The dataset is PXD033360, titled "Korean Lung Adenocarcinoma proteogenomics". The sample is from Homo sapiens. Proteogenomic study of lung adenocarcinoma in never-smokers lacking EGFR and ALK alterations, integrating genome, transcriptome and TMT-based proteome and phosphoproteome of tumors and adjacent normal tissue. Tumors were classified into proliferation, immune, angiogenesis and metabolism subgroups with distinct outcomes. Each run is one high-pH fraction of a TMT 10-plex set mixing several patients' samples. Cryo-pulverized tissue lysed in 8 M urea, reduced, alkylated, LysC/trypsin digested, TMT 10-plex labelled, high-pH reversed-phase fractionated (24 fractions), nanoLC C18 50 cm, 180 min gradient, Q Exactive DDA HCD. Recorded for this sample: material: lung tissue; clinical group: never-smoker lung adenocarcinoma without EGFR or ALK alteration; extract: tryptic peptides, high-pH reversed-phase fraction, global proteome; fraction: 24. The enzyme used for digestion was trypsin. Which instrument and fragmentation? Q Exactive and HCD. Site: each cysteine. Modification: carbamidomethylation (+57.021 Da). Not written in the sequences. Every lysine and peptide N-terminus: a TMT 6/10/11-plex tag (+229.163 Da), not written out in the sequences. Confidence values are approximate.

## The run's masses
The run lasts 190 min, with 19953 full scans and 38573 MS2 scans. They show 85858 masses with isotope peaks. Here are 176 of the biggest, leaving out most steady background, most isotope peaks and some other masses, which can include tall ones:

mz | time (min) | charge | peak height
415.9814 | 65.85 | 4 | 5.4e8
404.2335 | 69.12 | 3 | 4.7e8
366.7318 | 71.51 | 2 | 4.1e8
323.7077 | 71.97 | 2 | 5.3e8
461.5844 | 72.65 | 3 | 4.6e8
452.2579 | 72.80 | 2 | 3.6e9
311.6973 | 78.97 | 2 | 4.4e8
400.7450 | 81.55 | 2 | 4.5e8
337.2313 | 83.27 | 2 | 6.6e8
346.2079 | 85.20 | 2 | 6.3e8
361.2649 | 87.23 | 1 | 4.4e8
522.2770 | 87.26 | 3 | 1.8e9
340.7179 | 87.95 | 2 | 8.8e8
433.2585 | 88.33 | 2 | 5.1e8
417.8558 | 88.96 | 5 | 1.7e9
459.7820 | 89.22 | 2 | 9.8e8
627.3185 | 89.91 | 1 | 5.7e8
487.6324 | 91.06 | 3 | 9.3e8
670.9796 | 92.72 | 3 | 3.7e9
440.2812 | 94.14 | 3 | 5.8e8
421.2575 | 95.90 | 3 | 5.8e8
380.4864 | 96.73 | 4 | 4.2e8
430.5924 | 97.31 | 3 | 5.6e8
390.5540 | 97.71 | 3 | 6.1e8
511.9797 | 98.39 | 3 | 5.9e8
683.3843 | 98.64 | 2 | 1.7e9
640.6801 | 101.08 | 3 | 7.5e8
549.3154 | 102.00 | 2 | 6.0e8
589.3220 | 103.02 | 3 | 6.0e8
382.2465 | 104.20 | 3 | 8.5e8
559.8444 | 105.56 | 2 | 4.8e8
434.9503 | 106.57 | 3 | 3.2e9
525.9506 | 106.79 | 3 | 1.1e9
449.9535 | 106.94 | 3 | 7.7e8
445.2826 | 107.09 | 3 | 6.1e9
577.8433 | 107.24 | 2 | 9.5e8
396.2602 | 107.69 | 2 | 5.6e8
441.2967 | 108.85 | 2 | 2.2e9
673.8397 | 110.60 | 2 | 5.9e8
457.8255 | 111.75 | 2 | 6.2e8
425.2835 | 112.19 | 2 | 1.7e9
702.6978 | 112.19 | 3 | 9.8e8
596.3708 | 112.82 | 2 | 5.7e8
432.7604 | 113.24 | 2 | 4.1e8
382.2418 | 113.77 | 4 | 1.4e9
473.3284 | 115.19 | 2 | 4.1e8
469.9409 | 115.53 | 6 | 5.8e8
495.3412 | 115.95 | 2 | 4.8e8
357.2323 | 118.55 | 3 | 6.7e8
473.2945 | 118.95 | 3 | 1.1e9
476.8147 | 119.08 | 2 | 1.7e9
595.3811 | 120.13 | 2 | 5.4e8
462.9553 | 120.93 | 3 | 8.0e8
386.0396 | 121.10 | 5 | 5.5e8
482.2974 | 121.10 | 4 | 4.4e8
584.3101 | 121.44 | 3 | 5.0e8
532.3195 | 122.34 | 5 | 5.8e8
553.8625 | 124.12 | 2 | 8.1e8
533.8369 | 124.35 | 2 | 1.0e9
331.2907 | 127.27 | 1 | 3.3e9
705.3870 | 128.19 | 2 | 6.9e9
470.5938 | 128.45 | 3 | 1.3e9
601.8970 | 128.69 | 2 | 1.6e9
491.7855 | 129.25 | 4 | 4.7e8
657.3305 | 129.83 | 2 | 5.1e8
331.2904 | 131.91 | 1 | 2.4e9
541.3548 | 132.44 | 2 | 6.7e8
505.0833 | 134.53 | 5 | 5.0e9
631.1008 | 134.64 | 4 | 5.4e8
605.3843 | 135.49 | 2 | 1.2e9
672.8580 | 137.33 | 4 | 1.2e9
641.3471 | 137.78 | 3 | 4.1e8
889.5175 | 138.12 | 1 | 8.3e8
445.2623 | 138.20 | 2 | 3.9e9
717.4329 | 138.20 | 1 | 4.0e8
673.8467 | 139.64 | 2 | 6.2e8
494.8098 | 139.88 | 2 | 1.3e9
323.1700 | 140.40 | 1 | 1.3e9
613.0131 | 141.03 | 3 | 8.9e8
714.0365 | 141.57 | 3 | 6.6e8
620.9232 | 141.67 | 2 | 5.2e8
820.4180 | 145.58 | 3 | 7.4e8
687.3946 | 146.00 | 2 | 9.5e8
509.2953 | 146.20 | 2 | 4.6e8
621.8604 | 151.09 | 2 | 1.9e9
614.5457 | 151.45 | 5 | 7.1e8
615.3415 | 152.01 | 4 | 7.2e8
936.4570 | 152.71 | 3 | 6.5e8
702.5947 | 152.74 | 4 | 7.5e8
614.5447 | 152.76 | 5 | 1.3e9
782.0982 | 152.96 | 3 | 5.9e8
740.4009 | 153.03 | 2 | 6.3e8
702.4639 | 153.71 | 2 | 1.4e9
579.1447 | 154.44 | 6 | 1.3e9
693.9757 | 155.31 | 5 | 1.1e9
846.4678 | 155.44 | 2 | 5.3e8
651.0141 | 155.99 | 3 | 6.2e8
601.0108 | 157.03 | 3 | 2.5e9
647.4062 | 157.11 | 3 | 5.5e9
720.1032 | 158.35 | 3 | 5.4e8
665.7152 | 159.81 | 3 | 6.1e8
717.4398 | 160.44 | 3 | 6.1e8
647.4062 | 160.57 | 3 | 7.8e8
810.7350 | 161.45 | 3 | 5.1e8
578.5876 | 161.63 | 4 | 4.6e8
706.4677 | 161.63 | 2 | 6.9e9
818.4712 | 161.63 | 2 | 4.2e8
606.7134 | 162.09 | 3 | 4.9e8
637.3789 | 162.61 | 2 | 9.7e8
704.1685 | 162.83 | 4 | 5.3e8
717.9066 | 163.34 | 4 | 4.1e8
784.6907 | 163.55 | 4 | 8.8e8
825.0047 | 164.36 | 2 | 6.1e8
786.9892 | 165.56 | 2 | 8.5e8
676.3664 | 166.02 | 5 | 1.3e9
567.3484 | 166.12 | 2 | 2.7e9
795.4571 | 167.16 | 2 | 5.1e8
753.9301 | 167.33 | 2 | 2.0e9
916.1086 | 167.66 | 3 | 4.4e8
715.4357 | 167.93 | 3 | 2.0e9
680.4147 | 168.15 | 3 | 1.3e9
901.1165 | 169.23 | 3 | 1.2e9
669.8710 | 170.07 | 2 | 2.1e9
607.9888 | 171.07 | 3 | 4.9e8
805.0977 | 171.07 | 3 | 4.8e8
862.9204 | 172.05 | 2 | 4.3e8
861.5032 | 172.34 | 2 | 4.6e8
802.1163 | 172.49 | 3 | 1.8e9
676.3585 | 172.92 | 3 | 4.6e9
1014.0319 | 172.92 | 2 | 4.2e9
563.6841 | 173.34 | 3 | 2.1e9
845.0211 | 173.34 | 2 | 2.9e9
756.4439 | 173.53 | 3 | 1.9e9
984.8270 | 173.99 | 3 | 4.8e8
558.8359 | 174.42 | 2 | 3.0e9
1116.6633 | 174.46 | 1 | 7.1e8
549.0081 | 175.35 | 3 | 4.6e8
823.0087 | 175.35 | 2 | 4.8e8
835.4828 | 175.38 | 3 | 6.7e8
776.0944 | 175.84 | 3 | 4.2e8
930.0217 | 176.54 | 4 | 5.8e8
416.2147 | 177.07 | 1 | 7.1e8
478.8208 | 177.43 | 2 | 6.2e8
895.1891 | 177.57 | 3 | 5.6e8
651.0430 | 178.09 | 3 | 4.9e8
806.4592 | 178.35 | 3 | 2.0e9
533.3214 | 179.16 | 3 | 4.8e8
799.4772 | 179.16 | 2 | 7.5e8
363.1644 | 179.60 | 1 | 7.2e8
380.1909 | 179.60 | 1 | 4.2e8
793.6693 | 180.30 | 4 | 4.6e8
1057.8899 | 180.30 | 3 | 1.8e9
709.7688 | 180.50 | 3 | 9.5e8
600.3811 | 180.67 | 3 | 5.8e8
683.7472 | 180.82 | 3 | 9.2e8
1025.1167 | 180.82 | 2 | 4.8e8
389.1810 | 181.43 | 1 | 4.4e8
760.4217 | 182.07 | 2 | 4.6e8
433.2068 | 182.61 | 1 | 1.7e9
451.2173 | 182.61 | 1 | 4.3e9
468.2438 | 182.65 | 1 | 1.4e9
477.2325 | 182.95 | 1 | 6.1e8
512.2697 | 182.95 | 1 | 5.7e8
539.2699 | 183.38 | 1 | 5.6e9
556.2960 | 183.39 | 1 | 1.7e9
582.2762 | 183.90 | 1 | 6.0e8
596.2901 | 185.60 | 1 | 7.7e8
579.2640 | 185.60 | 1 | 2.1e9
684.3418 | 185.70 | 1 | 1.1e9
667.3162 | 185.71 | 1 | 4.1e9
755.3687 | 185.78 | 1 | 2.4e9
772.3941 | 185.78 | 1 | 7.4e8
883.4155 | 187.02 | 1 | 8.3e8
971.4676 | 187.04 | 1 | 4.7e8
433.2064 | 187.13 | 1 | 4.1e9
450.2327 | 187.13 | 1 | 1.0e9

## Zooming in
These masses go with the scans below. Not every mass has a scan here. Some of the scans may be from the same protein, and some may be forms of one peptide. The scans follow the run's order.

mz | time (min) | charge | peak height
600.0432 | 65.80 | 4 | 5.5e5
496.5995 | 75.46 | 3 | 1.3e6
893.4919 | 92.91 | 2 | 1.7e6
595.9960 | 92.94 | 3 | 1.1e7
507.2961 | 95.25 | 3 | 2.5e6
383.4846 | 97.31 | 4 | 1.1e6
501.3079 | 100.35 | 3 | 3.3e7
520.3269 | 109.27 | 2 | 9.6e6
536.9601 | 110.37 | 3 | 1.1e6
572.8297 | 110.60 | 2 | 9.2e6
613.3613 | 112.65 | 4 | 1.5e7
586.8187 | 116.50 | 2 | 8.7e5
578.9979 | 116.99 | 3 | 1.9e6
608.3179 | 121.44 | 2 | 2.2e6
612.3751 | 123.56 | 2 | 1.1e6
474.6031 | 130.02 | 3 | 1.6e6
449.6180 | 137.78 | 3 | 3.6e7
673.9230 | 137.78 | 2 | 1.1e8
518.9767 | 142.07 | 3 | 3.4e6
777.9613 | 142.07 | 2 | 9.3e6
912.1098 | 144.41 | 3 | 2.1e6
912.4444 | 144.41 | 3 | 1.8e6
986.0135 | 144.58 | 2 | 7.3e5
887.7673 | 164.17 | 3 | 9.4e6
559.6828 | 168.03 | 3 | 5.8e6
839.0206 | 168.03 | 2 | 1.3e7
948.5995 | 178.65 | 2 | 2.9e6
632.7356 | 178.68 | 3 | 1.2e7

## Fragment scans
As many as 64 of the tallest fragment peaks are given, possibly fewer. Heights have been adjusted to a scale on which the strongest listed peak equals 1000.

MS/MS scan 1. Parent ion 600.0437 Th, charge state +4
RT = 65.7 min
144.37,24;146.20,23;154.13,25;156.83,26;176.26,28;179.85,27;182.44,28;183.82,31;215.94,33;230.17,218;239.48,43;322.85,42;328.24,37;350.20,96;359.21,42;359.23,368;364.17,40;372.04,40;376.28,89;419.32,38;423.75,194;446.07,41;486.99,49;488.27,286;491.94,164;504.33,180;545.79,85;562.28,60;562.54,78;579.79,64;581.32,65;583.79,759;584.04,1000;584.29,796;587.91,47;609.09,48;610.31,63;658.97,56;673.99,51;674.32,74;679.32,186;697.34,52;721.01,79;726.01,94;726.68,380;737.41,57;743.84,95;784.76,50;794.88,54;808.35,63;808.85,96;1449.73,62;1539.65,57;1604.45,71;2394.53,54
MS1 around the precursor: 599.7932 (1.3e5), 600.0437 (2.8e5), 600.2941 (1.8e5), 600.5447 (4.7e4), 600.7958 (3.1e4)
Ranked matches:
- M(+15.99)ERETNGNEDEEGRQK via the M+1 peak (prob. 95%)
From: Probable ATP-dependent RNA helicase DDX23 (DDX23, Q9BUQ8)
Marked peaks: 584.04 prec-CH4SO++++ isotope; 584.29 prec-CH4SO++++ 2nd isotope; 583.79 prec-CH4SO++++; 359.23 y4++; 488.27 y6++; 230.17 intact tag; 423.75 y5++; 504.33 y2; 376.28 y1; 545.79 y7++; 674.32 y15+++ isotope; 610.31 y8++; 794.88 y12-NH3++; 673.99 y15+++

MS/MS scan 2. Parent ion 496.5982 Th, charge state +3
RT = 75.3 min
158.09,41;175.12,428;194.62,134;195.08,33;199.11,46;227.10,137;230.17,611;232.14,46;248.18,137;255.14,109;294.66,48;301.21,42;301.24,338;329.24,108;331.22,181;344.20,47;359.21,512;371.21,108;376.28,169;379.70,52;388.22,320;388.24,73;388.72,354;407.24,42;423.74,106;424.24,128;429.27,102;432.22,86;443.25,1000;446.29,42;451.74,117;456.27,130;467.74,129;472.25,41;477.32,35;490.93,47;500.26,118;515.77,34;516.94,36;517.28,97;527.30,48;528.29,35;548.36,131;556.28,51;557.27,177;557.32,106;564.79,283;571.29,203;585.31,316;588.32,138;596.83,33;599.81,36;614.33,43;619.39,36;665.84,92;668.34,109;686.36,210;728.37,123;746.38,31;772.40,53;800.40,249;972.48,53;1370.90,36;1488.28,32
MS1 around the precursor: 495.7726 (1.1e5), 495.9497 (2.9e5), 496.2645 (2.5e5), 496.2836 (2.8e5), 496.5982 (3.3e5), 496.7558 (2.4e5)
Ranked matches:
- EPETNVAEGRR via the M+1 peak (prob. 99%)
From: Matrix-remodeling-associated protein 5 (MXRA5, Q9NR99)
Marked peaks: 230.17 intact tag; 359.21 b1; 175.12 y1; 585.31 b3; 564.79 y10++; 800.40 b5; 686.36 b4; 571.29 y5-NH3; 331.22 y2; 588.32 y5; 227.10 PE internal; 194.62 y3++; 456.27 b2; 500.26 y4-NH3; 451.74 y8++; 668.34 b4-H2O; 371.21 y3-NH3; 557.32 a3; 517.28 y4; 388.24 y3; 772.40 a5; 556.28 y10-NH3++; 294.66 y5++; 344.20 y6++; 199.11 PE-CO internal; 158.09 y1-NH3

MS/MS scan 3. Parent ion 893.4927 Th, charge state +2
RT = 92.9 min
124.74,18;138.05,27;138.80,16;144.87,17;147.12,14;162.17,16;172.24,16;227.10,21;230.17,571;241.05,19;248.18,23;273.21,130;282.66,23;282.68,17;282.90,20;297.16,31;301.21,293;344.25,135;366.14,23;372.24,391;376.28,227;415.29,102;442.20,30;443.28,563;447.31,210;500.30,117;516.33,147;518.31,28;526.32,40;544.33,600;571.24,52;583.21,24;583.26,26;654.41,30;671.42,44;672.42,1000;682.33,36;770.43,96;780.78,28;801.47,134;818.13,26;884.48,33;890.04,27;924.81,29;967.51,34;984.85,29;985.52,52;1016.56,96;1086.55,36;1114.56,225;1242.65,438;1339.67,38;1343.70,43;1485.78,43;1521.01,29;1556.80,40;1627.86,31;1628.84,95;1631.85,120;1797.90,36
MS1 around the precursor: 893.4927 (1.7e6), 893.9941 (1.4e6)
Ranked matches:
- AAATPESQEPQAK (prob. 99%)
From: MARCKS-related protein (MARCKSL1, P49006)
Marked peaks: 672.42 y4; 544.33 b4; 230.17 intact tag; 443.28 b3; 1242.65 y9; 372.24 b2; 301.21 b1; 376.28 y1; 1114.56 b9; 447.31 y2; 516.33 a4; 344.25 a2; 801.47 y5; 273.21 a1; 415.29 a3; 770.43 b6; 1016.56 y7; 571.24 PESQE internal; 985.52 b8; 1485.78 y12; 1343.70 y10; 526.32 b4-H2O; 1339.67 b11; 967.51 b8-H2O; 884.48 prec-H2O++; 297.16 PQA internal; 654.41 y4-H2O; 442.20 PESQ internal; 227.10 PE internal

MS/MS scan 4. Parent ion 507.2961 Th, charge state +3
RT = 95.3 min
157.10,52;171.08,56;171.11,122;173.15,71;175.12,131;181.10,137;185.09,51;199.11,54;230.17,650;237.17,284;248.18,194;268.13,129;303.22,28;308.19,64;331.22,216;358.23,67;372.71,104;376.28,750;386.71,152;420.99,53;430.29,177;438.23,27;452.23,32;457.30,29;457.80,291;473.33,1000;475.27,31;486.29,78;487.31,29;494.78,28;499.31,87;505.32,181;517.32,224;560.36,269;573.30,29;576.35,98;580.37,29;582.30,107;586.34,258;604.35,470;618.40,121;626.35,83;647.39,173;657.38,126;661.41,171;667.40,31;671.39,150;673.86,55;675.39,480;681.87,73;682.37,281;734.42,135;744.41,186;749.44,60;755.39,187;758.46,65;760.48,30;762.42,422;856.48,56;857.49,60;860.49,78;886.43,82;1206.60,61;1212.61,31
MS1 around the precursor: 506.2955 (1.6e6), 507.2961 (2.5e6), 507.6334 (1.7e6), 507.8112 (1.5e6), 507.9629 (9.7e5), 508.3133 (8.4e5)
Ranked matches:
- TVSSASPTSPK (prob. 99%)
From: Immunoglobulin alpha-2 heavy chain (P0DOX2)
Marked peaks: 473.33 y2; 376.28 y1; 230.17 intact tag; 675.39 b5; 604.35 b4; 762.42 b6; 237.17 y2++; 560.36 y3; 586.34 b4-H2O; 517.32 b3; 331.22 b1; 744.41 b6-H2O; 430.29 b2; 647.39 a5; 661.41 y4; 181.10 PT-H2O internal; 734.42 a6; 657.38 b5-H2O; 171.11 PT-CO internal; 576.35 a4; 499.31 b3-H2O; 758.46 y5; 199.11 PT internal; 157.10 SP-CO internal; 185.09 SP internal; 303.22 a1

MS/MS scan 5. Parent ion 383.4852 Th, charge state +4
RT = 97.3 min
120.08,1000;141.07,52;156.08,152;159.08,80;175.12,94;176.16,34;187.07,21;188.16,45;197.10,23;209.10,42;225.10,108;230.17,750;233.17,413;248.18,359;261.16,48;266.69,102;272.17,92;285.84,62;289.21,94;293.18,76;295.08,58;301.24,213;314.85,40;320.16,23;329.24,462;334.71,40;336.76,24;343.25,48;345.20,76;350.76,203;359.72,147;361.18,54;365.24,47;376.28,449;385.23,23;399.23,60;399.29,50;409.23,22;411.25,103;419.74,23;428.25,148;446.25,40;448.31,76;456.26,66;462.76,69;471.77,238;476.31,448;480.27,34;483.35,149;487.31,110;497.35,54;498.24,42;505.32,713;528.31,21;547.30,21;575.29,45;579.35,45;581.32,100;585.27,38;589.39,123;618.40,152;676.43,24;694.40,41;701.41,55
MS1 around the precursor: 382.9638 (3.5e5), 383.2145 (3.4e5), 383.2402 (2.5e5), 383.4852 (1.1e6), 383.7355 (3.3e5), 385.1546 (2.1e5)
Ranked matches:
- VFLSHADRK (prob. 99%)
From: Cyclin-dependent kinase 8 (CDK8, P49336)
Marked peaks: 120.08 imm F; 230.17 intact tag; 329.24 b1; 376.28 y1; 476.31 b2; 233.17 FL-CO internal; 471.77 y6++; 301.24 a1; 428.25 y5++; 359.72 y4++; 589.39 b3; 225.10 SH internal; 266.69 y2++; 159.08 AD-CO internal; 448.31 a2; 462.76 y6-H2O++; 285.84 y5+++; 701.41 y4-NH3; 261.16 FL internal; 209.10 HA internal; 314.85 y6+++; 676.43 b4; 419.74 y5-NH3++; 197.10 SH-CO internal; 187.07 AD internal; 528.31 y7++

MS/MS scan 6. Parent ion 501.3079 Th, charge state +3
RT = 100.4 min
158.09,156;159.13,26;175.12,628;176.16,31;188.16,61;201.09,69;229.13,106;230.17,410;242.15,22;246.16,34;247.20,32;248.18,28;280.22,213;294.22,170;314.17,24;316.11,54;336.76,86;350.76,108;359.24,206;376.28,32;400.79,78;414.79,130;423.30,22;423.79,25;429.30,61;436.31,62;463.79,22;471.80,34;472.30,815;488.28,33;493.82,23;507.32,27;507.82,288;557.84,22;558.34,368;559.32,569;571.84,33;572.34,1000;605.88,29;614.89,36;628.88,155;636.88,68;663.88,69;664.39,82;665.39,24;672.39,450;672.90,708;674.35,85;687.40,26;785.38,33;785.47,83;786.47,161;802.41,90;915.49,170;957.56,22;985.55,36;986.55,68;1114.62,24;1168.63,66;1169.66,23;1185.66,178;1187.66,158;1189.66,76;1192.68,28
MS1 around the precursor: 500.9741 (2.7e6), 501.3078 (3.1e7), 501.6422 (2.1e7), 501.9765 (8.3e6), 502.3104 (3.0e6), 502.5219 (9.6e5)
Ranked matches:
- KLQDAEIAR (prob. 99%)
From: Protein S100-A6 (S100A6, P06703)
Marked peaks: 572.34 b6++; 472.30 b4++; 175.12 y1; 559.32 y5; 230.17 intact tag; 507.82 b5++; 359.24 y3; 294.22 b1++; 915.49 y8; 158.09 y1-NH3; 628.88 b7++; 414.79 b3++; 350.76 b2++; 229.13 y2-NH3; 802.41 y7; 674.35 y6; 201.09 AE internal; 316.11 DAE internal; 246.16 y2; 488.28 y4; 785.38 y7-NH3; 314.17 AEI internal; 242.15 LQ internal; 463.79 b4-NH3++

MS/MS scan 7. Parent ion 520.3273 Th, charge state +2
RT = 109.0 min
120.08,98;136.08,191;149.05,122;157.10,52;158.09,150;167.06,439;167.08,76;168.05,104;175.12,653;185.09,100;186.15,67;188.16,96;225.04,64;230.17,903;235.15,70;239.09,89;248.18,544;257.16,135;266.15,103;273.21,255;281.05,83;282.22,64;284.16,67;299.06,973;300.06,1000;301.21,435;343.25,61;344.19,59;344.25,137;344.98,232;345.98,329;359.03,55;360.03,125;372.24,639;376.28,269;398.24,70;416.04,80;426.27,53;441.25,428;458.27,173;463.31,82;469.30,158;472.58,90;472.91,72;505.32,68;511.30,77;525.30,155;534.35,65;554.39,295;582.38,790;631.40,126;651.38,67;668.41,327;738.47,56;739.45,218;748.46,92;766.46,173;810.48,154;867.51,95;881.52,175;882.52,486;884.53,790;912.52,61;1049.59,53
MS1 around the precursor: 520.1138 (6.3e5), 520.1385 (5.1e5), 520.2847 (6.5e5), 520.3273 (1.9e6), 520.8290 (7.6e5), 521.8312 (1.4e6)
Ranked matches:
- AAPLPSVR (prob. 99%)
From: Matrix-remodeling-associated protein 5 (MXRA5, Q9NR99)
Marked peaks: 230.17 intact tag; 582.38 b4; 175.12 y1; 372.24 b2; 301.21 b1; 441.25 y4-NH3; 668.41 y6; 554.39 a4; 273.21 a1; 739.45 y7; 766.46 b6; 458.27 y4; 469.30 b3; 158.09 y1-NH3; 344.25 a2; 257.16 y2-NH3; 266.15 PSV-H2O internal; 748.46 b6-H2O; 651.38 y6-NH3; 284.16 PSV internal; 344.19 y3-NH3; 738.47 a6

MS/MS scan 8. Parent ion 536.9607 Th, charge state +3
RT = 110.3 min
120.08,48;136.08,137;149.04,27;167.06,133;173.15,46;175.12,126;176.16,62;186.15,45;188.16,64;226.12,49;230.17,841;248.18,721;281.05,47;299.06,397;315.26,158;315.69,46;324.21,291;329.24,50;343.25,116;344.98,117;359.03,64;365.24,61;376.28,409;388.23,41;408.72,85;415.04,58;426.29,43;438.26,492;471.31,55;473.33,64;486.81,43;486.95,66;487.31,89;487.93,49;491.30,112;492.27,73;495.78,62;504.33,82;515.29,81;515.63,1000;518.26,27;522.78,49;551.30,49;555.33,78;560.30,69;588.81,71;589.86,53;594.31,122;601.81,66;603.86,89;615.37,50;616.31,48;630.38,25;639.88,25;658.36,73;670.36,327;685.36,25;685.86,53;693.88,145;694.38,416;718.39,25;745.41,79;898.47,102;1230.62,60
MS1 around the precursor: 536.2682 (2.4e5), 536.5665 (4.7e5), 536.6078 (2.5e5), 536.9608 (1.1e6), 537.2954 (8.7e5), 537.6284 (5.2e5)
Ranked matches:
- LM(+15.99)EDLDRN(+0.98)K (prob. 99%)
From: Protein S100-A6 (S100A6, P06703)
Marked peaks: 515.63 prec-CH4SO+++; 230.17 intact tag; 438.26 y5++; 376.28 y1; 670.36 b4-CH4SO; 324.21 y3++; 315.26 a1; 343.25 b1; 491.30 y2; 898.47 b6-CH4SO; 745.41 y4-NH3; 555.33 b3-CH4SO; 560.30 y7++; 495.78 y6++; 315.69 y3-NH3++; 426.29 b2-CH4SO; 630.38 y3-NH3

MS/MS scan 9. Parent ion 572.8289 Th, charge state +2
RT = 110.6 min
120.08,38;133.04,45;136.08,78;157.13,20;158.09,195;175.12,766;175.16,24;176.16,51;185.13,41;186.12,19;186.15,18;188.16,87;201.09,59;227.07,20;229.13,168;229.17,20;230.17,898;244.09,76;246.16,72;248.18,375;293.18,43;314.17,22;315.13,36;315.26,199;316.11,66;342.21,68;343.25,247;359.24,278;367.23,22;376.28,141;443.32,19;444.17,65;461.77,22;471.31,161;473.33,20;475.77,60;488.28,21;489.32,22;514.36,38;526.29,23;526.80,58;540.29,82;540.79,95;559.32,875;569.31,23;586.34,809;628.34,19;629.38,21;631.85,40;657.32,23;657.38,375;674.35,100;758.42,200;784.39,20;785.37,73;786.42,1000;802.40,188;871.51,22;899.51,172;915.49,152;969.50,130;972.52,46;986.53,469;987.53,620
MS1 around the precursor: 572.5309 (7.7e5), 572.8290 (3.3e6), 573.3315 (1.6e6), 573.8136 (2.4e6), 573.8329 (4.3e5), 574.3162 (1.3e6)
Relative to scan 6, this peptide measures about 357.26 Da lighter. The peaks in common include that scan's y1, y2, y3, y4, y5, y6 and y7.
Ranked matches:
- LQDAEIAR (prob. 99%)
From: Protein S100-A6 (S100A6, P06703)
Marked peaks: 786.42 b5; 230.17 intact tag; 559.32 y5; 586.34 b3; 175.12 y1; 657.38 b4; 359.24 y3; 343.25 b1; 758.42 a5; 315.26 a1; 158.09 y1-NH3; 802.40 y7; 899.51 b6; 229.13 y2-NH3; 471.31 b2; 674.35 y6; 244.09 QD internal; 785.37 y7-NH3; 246.16 y2; 342.21 y3-NH3; 316.11 DAE internal; 444.17 QDAE internal; 201.09 AE internal; 185.13 IA internal; 315.13 QDA internal; 569.31 b3-NH3; 657.32 y6-NH3; 314.17 AEI internal; 871.51 a6; 488.28 y4; 629.38 a4; 784.39 y7-H2O; 157.13 IA-CO internal; 443.32 a2

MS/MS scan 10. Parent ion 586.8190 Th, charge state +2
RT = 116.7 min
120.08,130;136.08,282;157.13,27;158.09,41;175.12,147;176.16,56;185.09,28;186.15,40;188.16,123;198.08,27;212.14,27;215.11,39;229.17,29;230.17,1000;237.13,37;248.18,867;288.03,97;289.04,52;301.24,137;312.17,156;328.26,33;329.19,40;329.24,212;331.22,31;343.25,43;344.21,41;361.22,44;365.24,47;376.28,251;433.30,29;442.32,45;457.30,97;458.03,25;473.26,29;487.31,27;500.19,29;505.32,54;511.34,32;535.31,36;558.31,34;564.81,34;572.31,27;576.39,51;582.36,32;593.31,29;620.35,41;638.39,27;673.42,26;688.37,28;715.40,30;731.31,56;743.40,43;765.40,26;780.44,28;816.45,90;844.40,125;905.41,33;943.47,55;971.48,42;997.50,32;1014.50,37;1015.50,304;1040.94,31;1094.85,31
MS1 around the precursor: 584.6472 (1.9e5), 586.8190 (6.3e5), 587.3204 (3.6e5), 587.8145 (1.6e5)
Ranked matches: unassigned

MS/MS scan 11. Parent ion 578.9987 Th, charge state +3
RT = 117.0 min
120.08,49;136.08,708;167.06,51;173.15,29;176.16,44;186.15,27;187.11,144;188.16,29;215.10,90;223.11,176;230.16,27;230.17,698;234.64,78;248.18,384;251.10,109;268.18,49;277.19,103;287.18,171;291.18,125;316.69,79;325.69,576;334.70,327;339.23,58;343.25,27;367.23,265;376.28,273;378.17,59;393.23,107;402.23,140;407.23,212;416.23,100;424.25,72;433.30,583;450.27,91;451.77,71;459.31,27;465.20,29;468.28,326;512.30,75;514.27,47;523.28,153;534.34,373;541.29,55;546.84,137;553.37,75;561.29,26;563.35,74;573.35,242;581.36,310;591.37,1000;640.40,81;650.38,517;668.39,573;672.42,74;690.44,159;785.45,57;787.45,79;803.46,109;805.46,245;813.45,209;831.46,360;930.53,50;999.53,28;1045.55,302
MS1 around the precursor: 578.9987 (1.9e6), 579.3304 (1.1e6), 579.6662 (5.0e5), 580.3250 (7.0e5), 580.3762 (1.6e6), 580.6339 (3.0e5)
Ranked matches:
- HTLSYVDVGTGK (prob. 99%)
From: Succinate dehydrogenase [ubiquinone] flavoprotein subunit, mitochondrial (SDHA, P31040)
Marked peaks: 591.37 y4; 136.08 imm Y; 230.17 intact tag; 433.30 y2; 325.69 b4-H2O++; 668.39 b4; 650.38 b4-H2O; 534.34 y3; 831.46 b5; 334.70 b4++; 468.28 b2; 581.36 b3; 1045.55 b7; 376.28 y1; 367.23 b1; 805.46 y6; 573.35 y4-H2O; 407.23 b5-H2O++; 813.45 b5-H2O; 223.11 SY-CO internal; 287.18 y4-H2O++; 690.44 y5; 523.28 b7++; 187.11 VD-CO internal; 291.18 b3++; 803.46 a5; 251.10 SY internal; 416.23 b5++; 450.27 b2-H2O; 215.10 VD internal; 640.40 a4; 787.45 y6-H2O; 234.64 b2++; 553.37 a3; 563.35 b3-H2O; 672.42 y5-H2O; 378.17 YVD internal; 339.23 a1; 930.53 b6; 514.27 b7-H2O++; 465.20 SYVD internal

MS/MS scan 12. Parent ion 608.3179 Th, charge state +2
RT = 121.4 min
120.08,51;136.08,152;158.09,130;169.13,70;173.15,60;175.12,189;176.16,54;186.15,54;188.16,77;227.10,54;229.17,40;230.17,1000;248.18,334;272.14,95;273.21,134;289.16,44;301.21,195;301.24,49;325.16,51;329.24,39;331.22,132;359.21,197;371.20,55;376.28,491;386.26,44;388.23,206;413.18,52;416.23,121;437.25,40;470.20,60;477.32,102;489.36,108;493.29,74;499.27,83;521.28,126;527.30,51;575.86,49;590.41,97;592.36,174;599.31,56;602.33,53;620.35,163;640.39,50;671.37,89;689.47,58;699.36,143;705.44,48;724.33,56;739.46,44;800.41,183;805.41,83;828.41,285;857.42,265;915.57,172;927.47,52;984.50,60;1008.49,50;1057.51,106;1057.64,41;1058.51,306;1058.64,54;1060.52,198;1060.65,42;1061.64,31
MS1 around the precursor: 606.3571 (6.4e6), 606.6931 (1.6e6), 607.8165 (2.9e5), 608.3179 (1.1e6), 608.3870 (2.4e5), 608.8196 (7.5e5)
Ranked matches:
- EGPWEVGGR (prob. 99%)
From: Junctional cadherin 5-associated protein (JCAD, Q9P266)
Marked peaks: 230.17 intact tag; 828.41 b5; 857.42 y8; 388.23 y4; 359.21 b1; 175.12 y1; 800.41 y7; 699.36 b4; 331.22 a1; 158.09 y1-NH3; 416.23 b2; 272.14 y3-NH3; 671.37 a4; 984.50 b7; 470.20 GPWE internal; 599.31 prec-H2O++; 371.20 y4-NH3; 413.18 PWE internal; 927.47 b6; 289.16 y3

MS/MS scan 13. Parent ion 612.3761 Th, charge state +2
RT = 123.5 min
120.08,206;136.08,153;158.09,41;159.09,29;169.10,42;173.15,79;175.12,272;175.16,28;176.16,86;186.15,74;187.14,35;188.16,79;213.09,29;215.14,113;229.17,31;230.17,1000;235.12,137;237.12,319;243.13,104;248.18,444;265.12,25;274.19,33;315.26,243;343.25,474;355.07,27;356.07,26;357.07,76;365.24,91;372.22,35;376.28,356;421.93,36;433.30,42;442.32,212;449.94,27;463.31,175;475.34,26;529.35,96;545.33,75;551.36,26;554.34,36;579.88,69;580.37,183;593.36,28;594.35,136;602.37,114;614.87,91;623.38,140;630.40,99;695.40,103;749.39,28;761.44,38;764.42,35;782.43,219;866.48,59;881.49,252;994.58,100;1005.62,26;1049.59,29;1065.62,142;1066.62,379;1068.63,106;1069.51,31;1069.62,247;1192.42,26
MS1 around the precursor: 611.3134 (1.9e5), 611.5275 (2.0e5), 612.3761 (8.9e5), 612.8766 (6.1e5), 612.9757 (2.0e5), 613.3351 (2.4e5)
Ranked matches:
- LVSTMSK (prob. 99%)
From: PRKCA-binding protein (PICK1, Q9NRD5)
Marked peaks: 230.17 intact tag; 343.25 b1; 376.28 y1; 881.49 y6; 315.26 a1; 782.43 y5; 442.32 b2; 463.31 y2; 594.35 y3; 695.40 y4; 630.40 b4; 529.35 b3; 761.44 b5; 764.42 y5-H2O

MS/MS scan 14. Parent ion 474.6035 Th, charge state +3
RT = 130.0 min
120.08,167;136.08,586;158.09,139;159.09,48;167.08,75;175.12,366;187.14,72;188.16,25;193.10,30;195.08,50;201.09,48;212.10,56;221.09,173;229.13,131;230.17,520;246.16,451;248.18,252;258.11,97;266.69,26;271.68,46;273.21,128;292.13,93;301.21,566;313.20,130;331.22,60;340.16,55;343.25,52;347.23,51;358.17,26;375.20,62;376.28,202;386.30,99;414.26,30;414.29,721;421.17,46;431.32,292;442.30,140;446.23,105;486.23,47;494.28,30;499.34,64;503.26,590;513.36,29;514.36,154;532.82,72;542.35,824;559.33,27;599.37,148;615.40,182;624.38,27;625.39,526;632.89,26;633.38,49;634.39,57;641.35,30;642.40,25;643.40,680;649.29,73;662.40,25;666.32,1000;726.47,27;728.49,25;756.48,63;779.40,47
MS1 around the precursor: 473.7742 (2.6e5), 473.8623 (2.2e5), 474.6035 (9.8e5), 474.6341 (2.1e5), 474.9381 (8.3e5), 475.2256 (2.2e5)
Ranked matches:
- ALQTIYGAEAR (prob. 99%)
From: Succinate dehydrogenase [ubiquinone] flavoprotein subunit, mitochondrial (SDHA, P31040)
Marked peaks: 666.32 y6; 542.35 b3; 414.29 b2; 643.40 b4; 503.26 y5; 136.08 imm Y; 301.21 b1; 625.39 b4-H2O; 230.17 intact tag; 246.16 y2; 175.12 y1; 615.40 a4; 221.09 YG internal; 514.36 a3; 158.09 y1-NH3; 229.13 y2-NH3; 273.21 a1; 446.23 y4; 386.30 a2; 258.11 GAE internal; 292.13 YGA internal; 649.29 y6-NH3; 756.48 b5; 375.20 y3; 201.09 AE internal; 779.40 y7; 486.23 y5-NH3; 421.17 YGAE internal; 193.10 YG-CO internal; 358.17 y3-NH3; 728.49 a5

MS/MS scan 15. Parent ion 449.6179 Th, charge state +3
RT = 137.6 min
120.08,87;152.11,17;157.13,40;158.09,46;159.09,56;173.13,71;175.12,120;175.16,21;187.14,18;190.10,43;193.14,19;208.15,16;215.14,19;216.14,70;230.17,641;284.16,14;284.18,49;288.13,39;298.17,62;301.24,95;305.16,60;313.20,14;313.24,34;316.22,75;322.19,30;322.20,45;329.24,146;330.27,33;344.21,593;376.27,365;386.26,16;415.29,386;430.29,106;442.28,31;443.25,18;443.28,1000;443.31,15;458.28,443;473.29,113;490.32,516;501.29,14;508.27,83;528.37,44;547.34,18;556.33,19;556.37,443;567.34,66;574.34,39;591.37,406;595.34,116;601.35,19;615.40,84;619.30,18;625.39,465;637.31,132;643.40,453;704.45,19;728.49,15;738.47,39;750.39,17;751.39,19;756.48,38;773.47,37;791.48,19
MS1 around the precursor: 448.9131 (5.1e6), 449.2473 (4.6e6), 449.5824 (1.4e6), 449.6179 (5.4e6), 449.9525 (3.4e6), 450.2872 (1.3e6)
Ranked matches:
- NVLSLTNK (prob. 99%)
From: Integrin beta-1 (ITGB1, P05556)
Marked peaks: 443.28 b2; 230.17 intact tag; 344.21 b1; 490.32 y2; 625.39 b4-H2O; 643.40 b4; 556.37 b3; 591.37 y3; 415.29 a2; 376.27 y1; 473.29 y2-NH3; 615.40 a4; 316.22 a1; 528.37 a3; 574.34 y3-NH3; 738.47 b5-H2O; 756.48 b5; 773.47 y5-H2O; 215.14 LT internal; 704.45 y4; 791.48 y5; 187.14 LT-CO internal; 728.49 a5
Looks chimeric with: VEHIEWFR (3+, m/z 448.91): 175.12 y1; 322.19 y2; 458.28 b2; 508.27 y3; 595.34 b3; 637.31 y4; 750.39 y5

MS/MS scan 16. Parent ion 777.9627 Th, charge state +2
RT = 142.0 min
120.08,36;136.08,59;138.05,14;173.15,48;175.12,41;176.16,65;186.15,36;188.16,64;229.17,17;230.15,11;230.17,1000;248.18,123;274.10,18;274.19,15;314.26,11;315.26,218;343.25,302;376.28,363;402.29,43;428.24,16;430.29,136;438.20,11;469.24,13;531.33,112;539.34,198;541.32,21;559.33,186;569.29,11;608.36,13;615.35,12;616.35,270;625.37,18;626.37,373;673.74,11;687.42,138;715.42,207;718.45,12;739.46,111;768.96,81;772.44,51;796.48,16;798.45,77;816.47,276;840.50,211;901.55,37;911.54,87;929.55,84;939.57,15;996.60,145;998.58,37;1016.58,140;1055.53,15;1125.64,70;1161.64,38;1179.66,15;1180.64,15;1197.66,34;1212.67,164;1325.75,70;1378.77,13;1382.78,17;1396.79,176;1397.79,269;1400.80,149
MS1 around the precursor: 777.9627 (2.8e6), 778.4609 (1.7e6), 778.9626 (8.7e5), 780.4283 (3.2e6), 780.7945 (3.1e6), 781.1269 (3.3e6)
Ranked matches:
- LSEGVTISYK (prob. 99%)
From: Integrin beta-1 (ITGB1, P05556)
Marked peaks: 230.17 intact tag; 626.37 y3; 376.28 y1; 343.25 b1; 816.47 b6; 616.35 b4; 315.26 a1; 840.50 y5; 715.42 b5; 539.34 y2; 559.33 b3; 1212.67 y9; 996.60 y7; 1016.58 b8; 687.42 a5; 430.29 b2; 531.33 a3; 739.46 y4; 911.54 b7-H2O; 929.55 b7; 768.96 prec-H2O++; 798.45 b6-H2O; 1125.64 y8; 136.08 imm Y; 402.29 a2; 1161.64 b9-H2O; 901.55 a7; 998.58 b8-H2O; 541.32 b3-H2O; 274.10 SEG internal; 939.57 y6; 608.36 y3-H2O

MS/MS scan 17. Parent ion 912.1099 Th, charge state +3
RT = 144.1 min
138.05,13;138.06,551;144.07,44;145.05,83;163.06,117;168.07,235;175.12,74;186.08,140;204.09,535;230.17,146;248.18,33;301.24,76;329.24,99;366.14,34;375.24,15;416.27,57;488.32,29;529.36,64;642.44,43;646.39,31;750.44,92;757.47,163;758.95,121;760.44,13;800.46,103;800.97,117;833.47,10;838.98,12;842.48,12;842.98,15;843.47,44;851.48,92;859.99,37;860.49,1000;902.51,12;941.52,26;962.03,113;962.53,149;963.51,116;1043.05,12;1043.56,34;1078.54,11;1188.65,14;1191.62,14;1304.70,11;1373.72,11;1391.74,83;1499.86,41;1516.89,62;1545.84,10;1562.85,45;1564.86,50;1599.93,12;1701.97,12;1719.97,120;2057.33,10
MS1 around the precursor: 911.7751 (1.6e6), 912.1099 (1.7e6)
Ranked matches:
- VSLLDN(+1216.42)GTLTVR via the M+1 peak (prob. 90%)
From: Matrix-remodeling-associated protein 5 (MXRA5, Q9NR99)
Marked peaks: 860.49 Y1++; 138.06 HexNAc fragment oxonium; 204.09 HexNAc oxonium; 168.07 HexNAc-2H2O oxonium; 757.47 b5; 962.53 Y2++ isotope; 230.17 intact tag; 186.08 HexNAc-H2O oxonium; 758.95 Y0++; 1719.97 Y1; 962.03 Y2++; 329.24 b1; 301.24 a1; 175.12 y1; 529.36 b3; 1516.89 Y0; 416.27 b2; 144.07 HexNAc fragment oxonium; 642.44 b4; 1043.56 Y3++ isotope; 366.14 HexHexNAc oxonium; 646.39 y6; 488.32 y4; 375.24 y3; 1188.65 y11; 1043.05 Y3++

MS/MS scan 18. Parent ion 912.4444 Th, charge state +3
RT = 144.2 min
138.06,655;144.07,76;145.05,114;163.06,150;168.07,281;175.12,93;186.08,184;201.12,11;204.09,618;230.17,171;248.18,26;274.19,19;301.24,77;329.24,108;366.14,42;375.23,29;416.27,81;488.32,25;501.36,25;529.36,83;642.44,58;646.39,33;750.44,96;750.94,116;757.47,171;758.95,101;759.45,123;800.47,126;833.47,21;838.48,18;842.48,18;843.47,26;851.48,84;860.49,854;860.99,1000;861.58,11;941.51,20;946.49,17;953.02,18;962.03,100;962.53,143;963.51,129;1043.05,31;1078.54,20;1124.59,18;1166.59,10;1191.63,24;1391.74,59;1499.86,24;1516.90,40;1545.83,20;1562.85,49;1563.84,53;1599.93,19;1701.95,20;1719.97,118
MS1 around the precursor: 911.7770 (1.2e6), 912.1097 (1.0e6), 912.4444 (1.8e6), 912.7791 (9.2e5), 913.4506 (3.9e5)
Ranked matches:
- VSLLDN(+1216.42)GTLTVR via the M+2 peak (prob. 90%)
From: Matrix-remodeling-associated protein 5 (MXRA5, Q9NR99)
Marked peaks: 860.99 Y1++ isotope; 860.49 Y1++; 138.06 HexNAc fragment oxonium; 204.09 HexNAc oxonium; 168.07 HexNAc-2H2O oxonium; 186.08 HexNAc-H2O oxonium; 230.17 intact tag; 757.47 b5; 962.53 Y2++ isotope; 759.45 Y0++ isotope; 1719.97 Y1; 329.24 b1; 758.95 Y0++; 962.03 Y2++; 175.12 y1; 529.36 b3; 416.27 b2; 301.24 a1; 144.07 HexNAc fragment oxonium; 642.44 b4; 366.14 HexHexNAc oxonium; 1516.90 Y0; 646.39 y6; 1043.05 Y3++; 375.23 y3; 501.36 a3; 488.32 y4; 274.19 y2; 201.12 SL internal

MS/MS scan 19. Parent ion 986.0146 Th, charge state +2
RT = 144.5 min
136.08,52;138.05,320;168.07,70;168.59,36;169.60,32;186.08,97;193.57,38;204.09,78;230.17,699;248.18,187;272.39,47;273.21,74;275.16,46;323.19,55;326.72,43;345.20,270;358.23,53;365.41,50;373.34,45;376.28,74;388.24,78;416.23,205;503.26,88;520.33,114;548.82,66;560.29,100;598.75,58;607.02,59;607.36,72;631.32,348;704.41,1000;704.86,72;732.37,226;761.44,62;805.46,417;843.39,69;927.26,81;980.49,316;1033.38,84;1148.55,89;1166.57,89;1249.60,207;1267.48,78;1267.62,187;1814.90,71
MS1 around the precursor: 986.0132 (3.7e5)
Ranked matches:
- DASGATFTWTPSSGK (prob. 99%)
From: Immunoglobulin alpha-2 heavy chain (P0DOX2) (or a close relative)
Marked peaks: 704.41 y5; 230.17 intact tag; 805.46 y6; 631.32 b5; 980.49 b8; 345.20 b1; 732.37 b6; 1249.60 b10-H2O; 416.23 b2; 1267.62 b10; 520.33 y3; 560.29 b4; 1166.57 b9; 1148.55 b9-H2O; 503.26 b3; 388.24 a2; 376.28 y1; 607.36 y4

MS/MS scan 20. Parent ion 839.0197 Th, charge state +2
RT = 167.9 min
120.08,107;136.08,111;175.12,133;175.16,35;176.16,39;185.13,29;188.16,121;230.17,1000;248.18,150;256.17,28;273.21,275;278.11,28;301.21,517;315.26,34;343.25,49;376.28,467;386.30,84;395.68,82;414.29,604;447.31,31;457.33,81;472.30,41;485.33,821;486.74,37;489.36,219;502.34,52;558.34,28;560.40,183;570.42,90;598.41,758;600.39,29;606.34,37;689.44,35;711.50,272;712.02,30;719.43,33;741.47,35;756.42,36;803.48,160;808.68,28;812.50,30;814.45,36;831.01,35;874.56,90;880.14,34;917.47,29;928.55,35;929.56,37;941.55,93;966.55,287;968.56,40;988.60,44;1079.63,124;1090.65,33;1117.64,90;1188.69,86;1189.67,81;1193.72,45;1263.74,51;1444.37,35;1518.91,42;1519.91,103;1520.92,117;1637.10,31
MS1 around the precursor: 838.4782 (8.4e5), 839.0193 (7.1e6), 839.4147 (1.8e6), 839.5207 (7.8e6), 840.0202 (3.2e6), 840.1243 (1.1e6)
Ranked matches:
- ALALIYNEALK (prob. 99%)
From: Protein S100-A6 (S100A6, P06703)
Marked peaks: 230.17 intact tag; 485.33 b3; 598.41 b4; 414.29 b2; 301.21 b1; 376.28 y1; 966.55 y6; 273.21 a1; 711.50 b5; 489.36 y2; 560.40 y3; 803.48 y5; 1079.63 y7; 136.08 imm Y; 874.56 b6; 570.42 a4; 1117.64 b8; 1188.69 b9; 386.30 a2; 457.33 a3; 1263.74 y9; 988.60 b7; 689.44 y4; 185.13 LA internal; 278.11 YN internal

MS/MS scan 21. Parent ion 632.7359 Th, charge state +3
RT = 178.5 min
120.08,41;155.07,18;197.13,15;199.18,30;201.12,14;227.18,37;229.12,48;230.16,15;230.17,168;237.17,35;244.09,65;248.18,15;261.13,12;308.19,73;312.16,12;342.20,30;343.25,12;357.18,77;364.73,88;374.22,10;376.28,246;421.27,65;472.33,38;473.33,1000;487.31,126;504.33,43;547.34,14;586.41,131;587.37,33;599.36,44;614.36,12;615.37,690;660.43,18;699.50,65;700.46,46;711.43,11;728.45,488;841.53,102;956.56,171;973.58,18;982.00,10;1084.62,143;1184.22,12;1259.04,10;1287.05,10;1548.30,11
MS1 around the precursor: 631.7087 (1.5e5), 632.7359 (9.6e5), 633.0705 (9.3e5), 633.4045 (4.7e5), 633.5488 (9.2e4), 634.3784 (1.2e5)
Ranked matches:
- GSLQILDQLLLPK (prob. 99%)
From: Methylthioribose-1-phosphate isomerase (MRI1, Q9BV20)
Marked peaks: 473.33 y2; 615.37 b4; 728.45 b5; 376.28 y1; 956.56 b7; 230.17 intact tag; 1084.62 b8; 586.41 y3; 487.31 b3; 841.53 b6; 357.18 LDQ internal; 244.09 DQ internal; 699.50 y4; 229.12 LD internal; 700.46 a5; 227.18 IL internal; 237.17 y2++; 587.37 a4; 199.18 IL-CO internal; 342.20 ILD internal; 201.12 SL internal; 711.43 b5-NH3; 374.22 b2

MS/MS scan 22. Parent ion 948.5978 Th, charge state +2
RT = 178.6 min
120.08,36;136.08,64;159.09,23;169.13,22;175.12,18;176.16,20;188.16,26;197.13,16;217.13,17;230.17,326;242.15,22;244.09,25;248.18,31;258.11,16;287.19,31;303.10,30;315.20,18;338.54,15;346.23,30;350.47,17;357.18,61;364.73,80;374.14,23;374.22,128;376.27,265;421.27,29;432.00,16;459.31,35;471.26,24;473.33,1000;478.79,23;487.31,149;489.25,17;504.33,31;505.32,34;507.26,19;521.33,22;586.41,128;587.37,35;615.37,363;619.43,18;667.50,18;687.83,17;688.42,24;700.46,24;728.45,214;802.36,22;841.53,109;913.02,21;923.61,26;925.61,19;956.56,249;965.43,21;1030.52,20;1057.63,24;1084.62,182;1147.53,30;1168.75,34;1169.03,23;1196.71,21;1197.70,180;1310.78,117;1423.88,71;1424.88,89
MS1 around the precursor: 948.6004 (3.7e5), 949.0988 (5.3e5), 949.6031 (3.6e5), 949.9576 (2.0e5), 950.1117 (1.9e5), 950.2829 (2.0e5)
Same neutral mass as scan 21, in a different charge state and at about the same time. Recurring here: that scan's b4, b5, b6, b7, b8, y1, y2 and y3.
Ranked matches:
- GSLQILDQLLLPK (prob. 99%)
From: Methylthioribose-1-phosphate isomerase (MRI1, Q9BV20)
Marked peaks: 473.33 y2; 615.37 b4; 230.17 intact tag; 376.27 y1; 956.56 b7; 728.45 b5; 1084.62 b8; 1197.70 b9; 487.31 b3; 374.22 b2; 586.41 y3; 1310.78 b10; 841.53 b6; 1424.88 b11 isotope; 1423.88 b11; 357.18 LDQ internal; 587.37 a4; 459.31 a3; 1168.75 y8; 287.19 b1; 346.23 a2; 923.61 y6-NH3; 244.09 DQ internal; 700.46 a5; 242.15 LQ internal

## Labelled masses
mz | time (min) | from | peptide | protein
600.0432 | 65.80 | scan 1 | M(+15.99)ERETNGNEDEEGRQK via the M+1 peak | DDX23
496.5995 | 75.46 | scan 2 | EPETNVAEGRR via the M+1 peak | MXRA5
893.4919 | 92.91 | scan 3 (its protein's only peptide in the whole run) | AAATPESQEPQAK | MARCKSL1 (rests on one peptide)
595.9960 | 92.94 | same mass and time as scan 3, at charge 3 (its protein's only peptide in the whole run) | AAATPESQEPQAK | MARCKSL1 (rests on one peptide)
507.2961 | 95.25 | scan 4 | TVSSASPTSPK | Immunoglobulin alpha-2 heavy chain (P0DOX2)
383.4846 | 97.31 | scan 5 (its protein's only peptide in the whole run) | VFLSHADRK | CDK8 (rests on one peptide)
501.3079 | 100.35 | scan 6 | KLQDAEIAR | S100A6
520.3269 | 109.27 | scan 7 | AAPLPSVR | MXRA5
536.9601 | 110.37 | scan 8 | LM(+15.99)EDLDRN(+0.98)K | S100A6
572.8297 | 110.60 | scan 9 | LQDAEIAR | S100A6
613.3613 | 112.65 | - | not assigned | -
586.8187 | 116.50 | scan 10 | not assigned | -
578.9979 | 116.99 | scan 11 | HTLSYVDVGTGK | SDHA
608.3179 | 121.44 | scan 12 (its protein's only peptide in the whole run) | EGPWEVGGR | JCAD (rests on one peptide)
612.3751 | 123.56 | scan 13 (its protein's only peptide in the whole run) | LVSTMSK | PICK1 (rests on one peptide)
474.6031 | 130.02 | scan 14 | ALQTIYGAEAR | SDHA
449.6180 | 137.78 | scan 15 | NVLSLTNK | ITGB1
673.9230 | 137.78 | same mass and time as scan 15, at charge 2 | NVLSLTNK | ITGB1
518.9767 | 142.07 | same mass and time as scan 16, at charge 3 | LSEGVTISYK | ITGB1
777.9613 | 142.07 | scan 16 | LSEGVTISYK | ITGB1
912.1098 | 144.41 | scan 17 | VSLLDN(+1216.42)GTLTVR via the M+1 peak | MXRA5
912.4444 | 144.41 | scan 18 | VSLLDN(+1216.42)GTLTVR via the M+2 peak | MXRA5
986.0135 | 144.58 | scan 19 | DASGATFTWTPSSGK | Immunoglobulin alpha-2 heavy chain (P0DOX2) (or a close relative)
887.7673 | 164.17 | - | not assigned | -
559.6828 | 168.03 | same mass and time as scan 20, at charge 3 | ALALIYNEALK | S100A6
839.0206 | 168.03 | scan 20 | ALALIYNEALK | S100A6
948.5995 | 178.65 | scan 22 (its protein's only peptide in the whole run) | GSLQILDQLLLPK | MRI1 (rests on one peptide)
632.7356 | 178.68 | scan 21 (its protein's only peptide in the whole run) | GSLQILDQLLLPK | MRI1 (rests on one peptide)

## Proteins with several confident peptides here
- Scans 2, 7, 17 and 18: 3 peptides of Matrix-remodeling-associated protein 5 (MXRA5, Q9NR99). These scans cover residues 753-763, 2073-2080 and 2688-2699 of its 2828 residues.
- Scans 4 and 19: 2 peptides of Immunoglobulin alpha-2 heavy chain (P0DOX2). These scans cover residues 112-122 and 256-270 of its 455 residues. 1 of the peptides could also come from a close relative.
- Scans 6, 8, 9 and 20: 4 peptides of Protein S100-A6 (S100A6, P06703). These scans cover residues 47-64 and 79-89 of its 90 residues.
- Scans 11 and 14: 2 peptides of Succinate dehydrogenase [ubiquinone] flavoprotein subunit, mitochondrial (SDHA, P31040). These scans cover residues 575-585 and 625-636 of its 664 residues.
- Scans 15 and 16: 2 peptides of Integrin beta-1 (ITGB1, P05556). These scans cover residues 221-228 and 389-398 of its 798 residues.